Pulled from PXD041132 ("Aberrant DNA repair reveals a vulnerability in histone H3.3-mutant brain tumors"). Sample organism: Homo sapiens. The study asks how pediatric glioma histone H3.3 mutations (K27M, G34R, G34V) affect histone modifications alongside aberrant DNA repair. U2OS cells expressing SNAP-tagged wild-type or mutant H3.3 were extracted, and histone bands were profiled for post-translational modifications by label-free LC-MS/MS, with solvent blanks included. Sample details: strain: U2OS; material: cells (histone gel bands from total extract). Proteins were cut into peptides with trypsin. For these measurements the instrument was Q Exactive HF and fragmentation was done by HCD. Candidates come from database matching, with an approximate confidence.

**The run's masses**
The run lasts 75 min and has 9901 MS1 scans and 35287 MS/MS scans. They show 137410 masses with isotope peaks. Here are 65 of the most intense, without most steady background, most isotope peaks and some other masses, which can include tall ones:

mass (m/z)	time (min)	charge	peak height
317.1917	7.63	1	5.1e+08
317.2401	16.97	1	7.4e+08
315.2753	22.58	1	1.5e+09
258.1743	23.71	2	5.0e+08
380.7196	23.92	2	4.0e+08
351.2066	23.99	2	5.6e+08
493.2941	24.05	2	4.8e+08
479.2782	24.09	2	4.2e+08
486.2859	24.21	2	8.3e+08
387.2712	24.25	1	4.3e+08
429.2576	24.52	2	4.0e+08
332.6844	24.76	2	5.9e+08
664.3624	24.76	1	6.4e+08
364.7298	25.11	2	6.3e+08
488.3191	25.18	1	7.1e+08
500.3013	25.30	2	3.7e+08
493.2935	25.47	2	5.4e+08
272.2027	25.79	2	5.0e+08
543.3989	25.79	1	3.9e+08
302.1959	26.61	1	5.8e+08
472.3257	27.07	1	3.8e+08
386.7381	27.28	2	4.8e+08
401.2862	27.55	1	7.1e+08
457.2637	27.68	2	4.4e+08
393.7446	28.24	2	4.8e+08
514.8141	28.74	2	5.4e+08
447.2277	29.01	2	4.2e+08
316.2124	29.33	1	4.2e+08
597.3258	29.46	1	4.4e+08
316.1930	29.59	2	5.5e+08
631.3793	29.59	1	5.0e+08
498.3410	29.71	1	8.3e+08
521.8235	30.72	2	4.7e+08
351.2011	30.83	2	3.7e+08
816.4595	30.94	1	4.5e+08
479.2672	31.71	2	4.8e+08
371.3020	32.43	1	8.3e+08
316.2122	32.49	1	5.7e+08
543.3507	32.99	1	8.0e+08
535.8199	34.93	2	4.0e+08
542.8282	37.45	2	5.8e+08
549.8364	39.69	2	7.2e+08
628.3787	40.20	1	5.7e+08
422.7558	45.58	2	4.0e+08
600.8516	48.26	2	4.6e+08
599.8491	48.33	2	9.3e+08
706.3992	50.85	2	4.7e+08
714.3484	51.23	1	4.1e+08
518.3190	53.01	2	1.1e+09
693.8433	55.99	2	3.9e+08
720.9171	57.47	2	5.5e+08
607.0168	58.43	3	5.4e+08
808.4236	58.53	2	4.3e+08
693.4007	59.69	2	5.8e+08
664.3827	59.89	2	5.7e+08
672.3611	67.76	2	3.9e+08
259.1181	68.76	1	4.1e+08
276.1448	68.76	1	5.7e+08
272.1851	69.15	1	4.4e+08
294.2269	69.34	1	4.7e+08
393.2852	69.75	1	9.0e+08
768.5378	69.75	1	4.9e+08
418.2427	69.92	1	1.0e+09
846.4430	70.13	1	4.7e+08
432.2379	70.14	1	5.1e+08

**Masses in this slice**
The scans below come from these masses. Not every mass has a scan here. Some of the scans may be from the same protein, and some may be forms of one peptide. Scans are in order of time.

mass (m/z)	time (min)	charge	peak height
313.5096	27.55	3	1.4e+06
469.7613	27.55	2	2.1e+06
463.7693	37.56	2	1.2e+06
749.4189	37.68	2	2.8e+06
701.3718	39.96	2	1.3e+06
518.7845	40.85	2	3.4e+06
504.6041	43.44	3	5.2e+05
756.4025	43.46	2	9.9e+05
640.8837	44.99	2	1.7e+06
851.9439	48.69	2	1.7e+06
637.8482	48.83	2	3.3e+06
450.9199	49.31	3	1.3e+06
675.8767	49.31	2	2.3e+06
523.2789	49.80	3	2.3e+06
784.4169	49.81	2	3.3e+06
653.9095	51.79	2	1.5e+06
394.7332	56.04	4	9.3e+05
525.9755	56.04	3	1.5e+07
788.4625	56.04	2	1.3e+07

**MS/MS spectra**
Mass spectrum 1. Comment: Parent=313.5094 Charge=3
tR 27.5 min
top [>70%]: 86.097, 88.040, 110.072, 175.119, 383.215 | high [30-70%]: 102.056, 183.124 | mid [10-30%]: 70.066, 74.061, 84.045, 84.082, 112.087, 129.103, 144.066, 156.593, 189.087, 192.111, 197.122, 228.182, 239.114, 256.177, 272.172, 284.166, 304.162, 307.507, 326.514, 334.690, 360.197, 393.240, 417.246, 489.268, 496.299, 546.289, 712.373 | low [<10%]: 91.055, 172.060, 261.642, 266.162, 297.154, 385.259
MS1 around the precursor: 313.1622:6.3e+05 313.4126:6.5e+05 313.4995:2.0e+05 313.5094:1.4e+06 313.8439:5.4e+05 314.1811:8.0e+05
What it could be:
  RVHELER - 99%
Peaks accounted for:
84.045  imm E-H2O
86.097  imm L/I
102.056  imm E
110.072  imm H
112.087  imm R-NH3
175.119  y1
197.122  b3++
228.182  a2
256.177  b2
261.642  b4++
304.162  y2
307.507  parent-H2O+++
393.240  b3
417.246  y3
546.289  y4

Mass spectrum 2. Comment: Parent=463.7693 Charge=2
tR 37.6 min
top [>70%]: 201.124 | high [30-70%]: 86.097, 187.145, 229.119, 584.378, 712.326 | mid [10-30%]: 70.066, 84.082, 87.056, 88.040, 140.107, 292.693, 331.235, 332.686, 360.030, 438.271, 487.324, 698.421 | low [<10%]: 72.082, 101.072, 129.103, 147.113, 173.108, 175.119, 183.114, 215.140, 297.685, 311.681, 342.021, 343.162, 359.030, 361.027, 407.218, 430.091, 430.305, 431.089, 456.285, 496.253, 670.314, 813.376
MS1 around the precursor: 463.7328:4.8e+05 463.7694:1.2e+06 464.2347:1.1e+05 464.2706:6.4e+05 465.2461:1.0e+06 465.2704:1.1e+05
What it could be:
  DLNPGVK(prop)K - 90%
Peaks accounted for:
70.066  imm P
72.082  imm V
84.082  imm K-NH3
86.097  imm L/I
87.056  imm N
88.040  a1
129.103  y1-H2O
147.113  y1
201.124  a2
229.119  b2
292.693  y5++
331.235  y2
343.162  b3
430.305  y3
438.271  PGVK(prop) internal
487.324  y4
584.378  y5
698.421  y6

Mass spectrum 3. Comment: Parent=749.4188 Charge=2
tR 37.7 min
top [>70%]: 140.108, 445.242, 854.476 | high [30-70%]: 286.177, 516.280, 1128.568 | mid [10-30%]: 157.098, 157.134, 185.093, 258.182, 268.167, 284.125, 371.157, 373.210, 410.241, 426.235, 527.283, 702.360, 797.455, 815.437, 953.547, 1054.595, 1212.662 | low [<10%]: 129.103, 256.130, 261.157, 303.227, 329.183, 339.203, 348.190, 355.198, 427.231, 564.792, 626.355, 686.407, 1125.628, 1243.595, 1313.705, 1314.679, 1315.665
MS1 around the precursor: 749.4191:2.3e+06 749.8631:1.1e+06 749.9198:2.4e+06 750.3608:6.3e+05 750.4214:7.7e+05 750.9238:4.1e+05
What it could be:
  K(prop)TSATVGPK(prop)APSGGK - 90%
Peaks accounted for:
129.103  y1-H2O
157.098  VG internal
157.134  a1
185.093  PS internal
256.130  APS internal
258.182  a2
261.157  y3
268.167  b2-H2O
286.177  b2
329.183  ATVG internal
339.203  GPK(prop) internal
348.190  y4
355.198  b3-H2O
373.210  b3
410.241  GPK(prop)A internal
426.235  b4-H2O
427.231  y5-H2O
445.242  y5
516.280  y6
527.283  b5-H2O
626.355  b6-H2O
797.455  y8
854.476  y9
953.547  y10
1054.595  y11
1125.628  y12
1212.662  y13
1313.705  y14

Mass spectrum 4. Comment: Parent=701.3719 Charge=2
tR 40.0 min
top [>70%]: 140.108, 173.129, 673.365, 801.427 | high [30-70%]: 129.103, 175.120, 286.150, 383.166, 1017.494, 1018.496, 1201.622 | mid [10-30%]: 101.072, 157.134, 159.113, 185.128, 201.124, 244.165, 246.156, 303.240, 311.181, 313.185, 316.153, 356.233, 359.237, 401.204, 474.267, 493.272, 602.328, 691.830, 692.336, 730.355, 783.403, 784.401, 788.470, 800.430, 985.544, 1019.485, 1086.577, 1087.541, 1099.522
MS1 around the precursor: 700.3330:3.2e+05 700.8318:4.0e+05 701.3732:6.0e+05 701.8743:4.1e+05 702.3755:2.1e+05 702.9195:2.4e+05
What it could be:
  TVDTK(prop)QAQDLAR - 90%
Peaks accounted for:
101.072  imm Q
157.134  LA-CO internal
173.129  a2
175.120  y1
185.128  LA internal
201.124  b2
246.156  y2
316.153  b3
359.237  y3
401.204  DTK(prop) internal
474.267  y4
493.272  y8++
602.328  y5
673.365  y6
783.403  b7-NH3
784.401  y7-NH3
800.430  b7
801.427  y7
985.544  y8
1086.577  y9
1201.622  y10

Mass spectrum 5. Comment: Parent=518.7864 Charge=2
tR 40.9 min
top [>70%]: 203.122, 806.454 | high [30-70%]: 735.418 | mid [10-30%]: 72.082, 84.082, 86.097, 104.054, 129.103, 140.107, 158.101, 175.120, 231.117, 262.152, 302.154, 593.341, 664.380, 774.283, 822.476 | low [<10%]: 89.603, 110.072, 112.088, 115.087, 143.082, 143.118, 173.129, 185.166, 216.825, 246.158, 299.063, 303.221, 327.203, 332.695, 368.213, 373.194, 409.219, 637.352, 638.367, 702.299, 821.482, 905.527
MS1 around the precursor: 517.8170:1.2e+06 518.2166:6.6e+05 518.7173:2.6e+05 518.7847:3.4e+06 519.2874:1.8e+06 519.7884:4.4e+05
What it could be:
  MVAAAK(prop)YAR - 90%
Peaks accounted for:
72.082  imm V
104.054  imm M
112.088  imm R-NH3
115.087  AA-CO internal
143.082  AA internal
175.120  y1
203.122  a2
231.117  b2
246.158  y2
302.154  b3
327.203  AAK(prop) internal
332.695  y5++
368.213  y6++
373.194  b4
409.219  y3
593.341  y4
664.380  y5
735.418  y6
806.454  y7
905.527  y8

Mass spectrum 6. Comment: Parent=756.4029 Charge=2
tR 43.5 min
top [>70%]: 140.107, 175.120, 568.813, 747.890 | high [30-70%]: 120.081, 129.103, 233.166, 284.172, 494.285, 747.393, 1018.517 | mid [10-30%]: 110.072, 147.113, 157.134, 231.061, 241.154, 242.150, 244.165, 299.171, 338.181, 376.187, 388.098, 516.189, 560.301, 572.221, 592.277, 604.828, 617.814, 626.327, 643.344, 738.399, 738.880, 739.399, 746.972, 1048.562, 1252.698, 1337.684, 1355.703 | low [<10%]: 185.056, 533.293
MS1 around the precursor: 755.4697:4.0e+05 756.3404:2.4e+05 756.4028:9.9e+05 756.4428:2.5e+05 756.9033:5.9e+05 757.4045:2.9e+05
What it could be:
  FLDASGAKLDYRR - 90%
Peaks accounted for:
120.081  imm F
175.120  y1
233.166  a2
376.187  b3
494.285  y3
533.293  y9++
560.301  y10-NH3++
568.813  y10++
592.277  y4-NH3
617.814  y11-NH3++
626.327  y11++
747.393  parent-H2O++
747.890  parent-NH3++
1018.517  b10
1048.562  y9-NH3
1337.684  b12

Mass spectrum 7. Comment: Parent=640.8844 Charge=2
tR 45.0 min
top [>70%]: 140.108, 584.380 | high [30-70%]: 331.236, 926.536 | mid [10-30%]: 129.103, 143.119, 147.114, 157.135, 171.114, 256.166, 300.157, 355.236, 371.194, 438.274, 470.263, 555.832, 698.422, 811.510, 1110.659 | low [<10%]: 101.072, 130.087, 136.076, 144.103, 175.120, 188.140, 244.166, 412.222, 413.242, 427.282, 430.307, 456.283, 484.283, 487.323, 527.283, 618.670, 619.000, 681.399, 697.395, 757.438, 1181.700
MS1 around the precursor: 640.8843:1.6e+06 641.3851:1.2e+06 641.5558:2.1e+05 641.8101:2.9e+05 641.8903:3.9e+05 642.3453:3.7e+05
Compared with scan 2, this peptide measures about 354.23 Da heavier. Shared peaks include that scan's y1, y2, y3, y4, y5 and y6. Moved by the same mass: that scan's b3 to 697.395 (b6 here).
What it could be:
  VAK(prop)DLNPGVK(prop)K - 90%
Peaks accounted for:
129.103  y1-H2O
130.087  y1-NH3
143.119  a2
147.114  y1
171.114  b2
256.166  AK(prop) internal
300.157  K(prop)D internal
331.236  y2
355.236  b3
371.194  AK(prop)D internal
413.242  K(prop)DL internal
430.307  y3
438.274  PGVK(prop) internal
470.263  b4
487.323  y4
527.283  K(prop)DLN internal
555.832  y9++
584.380  y5
681.399  y6-NH3
697.395  b6
698.422  y6
811.510  y7
926.536  y8
1110.659  y9
1181.700  y10

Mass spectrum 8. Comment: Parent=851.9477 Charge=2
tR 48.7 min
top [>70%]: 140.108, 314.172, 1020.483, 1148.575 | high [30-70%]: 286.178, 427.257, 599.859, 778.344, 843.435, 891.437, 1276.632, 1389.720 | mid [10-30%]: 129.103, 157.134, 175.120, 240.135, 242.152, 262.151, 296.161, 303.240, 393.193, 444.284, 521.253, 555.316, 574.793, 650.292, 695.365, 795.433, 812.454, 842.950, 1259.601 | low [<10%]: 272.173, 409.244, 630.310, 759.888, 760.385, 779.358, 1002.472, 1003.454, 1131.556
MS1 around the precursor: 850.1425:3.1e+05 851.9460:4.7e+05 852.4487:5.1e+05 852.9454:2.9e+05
What it could be:
  (prop)-KELQKELQEQMSR - 65%
  K(prop)ELQKELQEQMSR - 25%
Fragments explained for the first candidate:
157.134  a1
175.120  y1
242.152  LQ internal
262.151  y2
286.178  a2
296.161  b2-H2O
314.172  b2
393.193  y3
409.244  b3-H2O
427.257  b3
521.253  y4
555.316  b4
574.793  y9++
630.310  y10-NH3++
650.292  y5
695.365  y11++
759.888  y12++
760.385  y12++ isotope
795.433  b6-NH3
812.454  b6
843.435  parent-NH3++
891.437  y7
1002.472  y8-H2O
1003.454  y8-NH3
1020.483  y8
1131.556  y9-NH3
1148.575  y9
1259.601  y10-NH3
1276.632  y10
1389.720  y11

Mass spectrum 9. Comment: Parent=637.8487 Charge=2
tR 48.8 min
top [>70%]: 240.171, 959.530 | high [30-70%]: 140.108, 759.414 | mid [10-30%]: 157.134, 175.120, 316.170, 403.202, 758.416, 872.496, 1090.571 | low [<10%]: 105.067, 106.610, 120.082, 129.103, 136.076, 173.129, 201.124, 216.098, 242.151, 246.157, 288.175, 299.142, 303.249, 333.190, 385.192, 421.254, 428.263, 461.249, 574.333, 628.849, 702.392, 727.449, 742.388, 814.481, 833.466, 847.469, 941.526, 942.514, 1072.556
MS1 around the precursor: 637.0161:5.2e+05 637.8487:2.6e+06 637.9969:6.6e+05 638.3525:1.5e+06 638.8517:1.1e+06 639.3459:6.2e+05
What it could be:
  K(prop)MSLGQLQSAR - 85%
Peaks accounted for:
157.134  a1
173.129  SL-CO internal
175.120  y1
201.124  SL internal
216.098  QS internal
242.151  QL internal
246.157  y2
288.175  a2
299.142  b2-NH3
316.170  b2
333.190  y3
385.192  b3-H2O
403.202  b3
461.249  y4
574.333  y5
628.849  parent-H2O++
702.392  y6
742.388  y7-NH3
759.414  y7
872.496  y8
941.526  y9-H2O
942.514  b8
959.530  y9
1072.556  y10-H2O
1090.571  y10

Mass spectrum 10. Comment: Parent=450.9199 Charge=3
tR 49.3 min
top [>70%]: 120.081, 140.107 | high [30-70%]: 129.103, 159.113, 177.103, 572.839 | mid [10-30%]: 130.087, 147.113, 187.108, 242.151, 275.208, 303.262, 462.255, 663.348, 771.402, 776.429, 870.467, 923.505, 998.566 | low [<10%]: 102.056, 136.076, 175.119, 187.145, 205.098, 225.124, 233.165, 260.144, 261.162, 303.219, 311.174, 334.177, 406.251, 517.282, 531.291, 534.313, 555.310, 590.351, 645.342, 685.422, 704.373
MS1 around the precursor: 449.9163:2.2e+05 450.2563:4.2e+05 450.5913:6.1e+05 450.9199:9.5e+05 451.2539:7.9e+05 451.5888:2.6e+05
What it could be:
  GK(prop)SVFLEQMKK - 90%
Peaks accounted for:
102.056  imm E
120.081  imm F
129.103  y1-H2O
130.087  y1-NH3
147.113  y1
225.124  b2-NH3
242.151  b2
275.208  y2
311.174  b3-H2O
334.177  SVF internal
406.251  y3
462.255  y7++
517.282  y4-NH3
534.313  y4
555.310  y9++
645.342  y5-H2O
663.348  y5
776.429  y6
923.505  y7

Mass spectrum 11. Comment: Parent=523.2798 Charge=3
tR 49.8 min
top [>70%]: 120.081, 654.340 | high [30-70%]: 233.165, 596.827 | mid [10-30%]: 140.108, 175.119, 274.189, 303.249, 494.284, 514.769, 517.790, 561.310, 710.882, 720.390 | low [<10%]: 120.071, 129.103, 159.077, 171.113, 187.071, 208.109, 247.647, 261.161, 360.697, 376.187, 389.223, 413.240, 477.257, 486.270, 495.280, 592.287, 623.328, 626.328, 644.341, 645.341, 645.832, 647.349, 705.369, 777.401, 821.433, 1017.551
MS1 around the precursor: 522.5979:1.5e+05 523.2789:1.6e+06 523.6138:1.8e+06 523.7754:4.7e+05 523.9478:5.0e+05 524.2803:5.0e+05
Compared with scan 6, the neutral mass is about 56.03 Da heavier. The peaks in common include scan 6's b3, y1 and y3. Moved by the same mass, divided by the ion's charge: scan 6's y9++ to 561.310, y10++ to 596.827, y11++ to 654.340.
What it could be:
  FLDASGAK(prop)LDYRR - 85%
Peaks accounted for:
120.081  imm F
159.077  AS internal
175.119  y1
187.071  DA internal
233.165  a2
247.647  y3++
261.161  b2
376.187  b3
413.240  K(prop)LD internal
477.257  y3-NH3
494.284  y3
517.790  y8++
561.310  y9++
592.287  y4-NH3
596.827  y10++
645.341  y11-H2O++
645.832  y11-NH3++
654.340  y11++
705.369  y5-NH3
710.882  y12++
1017.551  y8-NH3

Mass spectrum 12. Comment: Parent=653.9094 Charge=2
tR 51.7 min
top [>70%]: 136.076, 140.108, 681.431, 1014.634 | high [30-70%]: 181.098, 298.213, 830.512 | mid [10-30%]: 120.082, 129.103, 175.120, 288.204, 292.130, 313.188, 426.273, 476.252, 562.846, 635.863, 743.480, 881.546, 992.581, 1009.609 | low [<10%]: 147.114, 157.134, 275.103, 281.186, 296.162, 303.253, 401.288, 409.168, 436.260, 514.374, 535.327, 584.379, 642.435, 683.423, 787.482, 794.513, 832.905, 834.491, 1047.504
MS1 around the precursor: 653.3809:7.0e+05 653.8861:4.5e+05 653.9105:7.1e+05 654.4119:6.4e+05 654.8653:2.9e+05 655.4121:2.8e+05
What it could be:
  LK(prop)QSLPPGLAVK - 90%
Peaks accounted for:
129.103  y1-H2O
147.114  y1
281.186  b2-NH3
298.213  b2
426.273  b3
436.260  PPGLA internal
535.327  PPGLAV internal
584.379  y6
681.431  y7
794.513  y8
881.546  y9
992.581  y10-NH3
1009.609  y10

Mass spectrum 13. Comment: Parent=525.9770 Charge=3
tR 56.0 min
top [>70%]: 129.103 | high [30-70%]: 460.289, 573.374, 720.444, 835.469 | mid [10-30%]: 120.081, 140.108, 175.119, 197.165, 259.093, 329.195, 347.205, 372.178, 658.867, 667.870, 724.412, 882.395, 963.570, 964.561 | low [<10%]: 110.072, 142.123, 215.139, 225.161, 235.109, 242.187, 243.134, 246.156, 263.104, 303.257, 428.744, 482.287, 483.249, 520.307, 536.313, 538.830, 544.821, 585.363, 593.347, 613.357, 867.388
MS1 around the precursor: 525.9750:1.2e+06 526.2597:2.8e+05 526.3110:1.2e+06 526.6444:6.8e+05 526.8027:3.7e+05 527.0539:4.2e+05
What it could be:
  KIEEIKDFLLTAR - 99%
Peaks accounted for:
120.081  imm F
175.119  y1
215.139  LT internal
225.161  b2-NH3
235.109  DF-CO internal
242.187  b2
243.134  IE internal
246.156  y2
259.093  EE internal
263.104  DF internal
329.195  y3-H2O
347.205  y3
372.178  IEE internal
428.744  b7++
460.289  y4
482.287  y8++
483.249  b4-NH3
538.830  y9++
573.374  y5
585.363  a5
613.357  b5
658.867  y11-H2O++
667.870  y11++
720.444  y6
724.412  y12++
835.469  y7
963.570  y8

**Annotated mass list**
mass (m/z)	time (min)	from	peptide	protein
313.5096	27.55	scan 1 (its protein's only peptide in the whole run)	RVHELER	DHRS7 (rests on one peptide)
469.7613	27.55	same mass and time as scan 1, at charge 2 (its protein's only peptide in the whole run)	RVHELER	DHRS7 (rests on one peptide)
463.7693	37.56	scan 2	DLNPGVK(prop)K	LMCD1
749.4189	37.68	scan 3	K(prop)TSATVGPK(prop)APSGGK	H2AX
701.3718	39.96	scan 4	TVDTK(prop)QAQDLAR	KRAS (or a close relative)
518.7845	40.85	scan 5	MVAAAK(prop)YAR	ATP5F1C
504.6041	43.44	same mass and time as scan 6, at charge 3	FLDASGAKLDYRR	BZW1
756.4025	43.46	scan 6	FLDASGAKLDYRR	BZW1
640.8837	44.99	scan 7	VAK(prop)DLNPGVK(prop)K	LMCD1
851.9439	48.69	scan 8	(prop)-KELQKELQEQMSR (site uncertain)	BZW1
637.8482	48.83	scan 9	K(prop)MSLGQLQSAR	LMCD1
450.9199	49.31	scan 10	GK(prop)SVFLEQMKK	BZW1
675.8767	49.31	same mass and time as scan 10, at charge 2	GK(prop)SVFLEQMKK	BZW1
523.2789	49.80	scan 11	FLDASGAK(prop)LDYRR	BZW1
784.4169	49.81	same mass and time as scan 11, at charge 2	FLDASGAK(prop)LDYRR	BZW1
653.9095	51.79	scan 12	LK(prop)QSLPPGLAVK	RPL38
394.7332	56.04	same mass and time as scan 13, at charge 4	KIEEIKDFLLTAR	RPL38
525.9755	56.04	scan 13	KIEEIKDFLLTAR	RPL38
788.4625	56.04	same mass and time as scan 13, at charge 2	KIEEIKDFLLTAR	RPL38

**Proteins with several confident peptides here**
- Scans 2, 7 and 9: 3 peptides of LIM and cysteine-rich domains protein 1 (LMCD1, Q9NZU5). These scans cover residues 4-24 of its 365 residues.
- Scans 6, 8, 10 and 11: 3 peptides of eIF5-mimic protein 2 (BZW1, Q7L1Q6). These scans cover residues 53-65, 255-267 and 389-399 of its 419 residues.
- Scans 12 and 13: 2 peptides of Large ribosomal subunit protein eL38 (RPL38, P63173). These scans cover residues 4-16 and 56-67 of its 70 residues.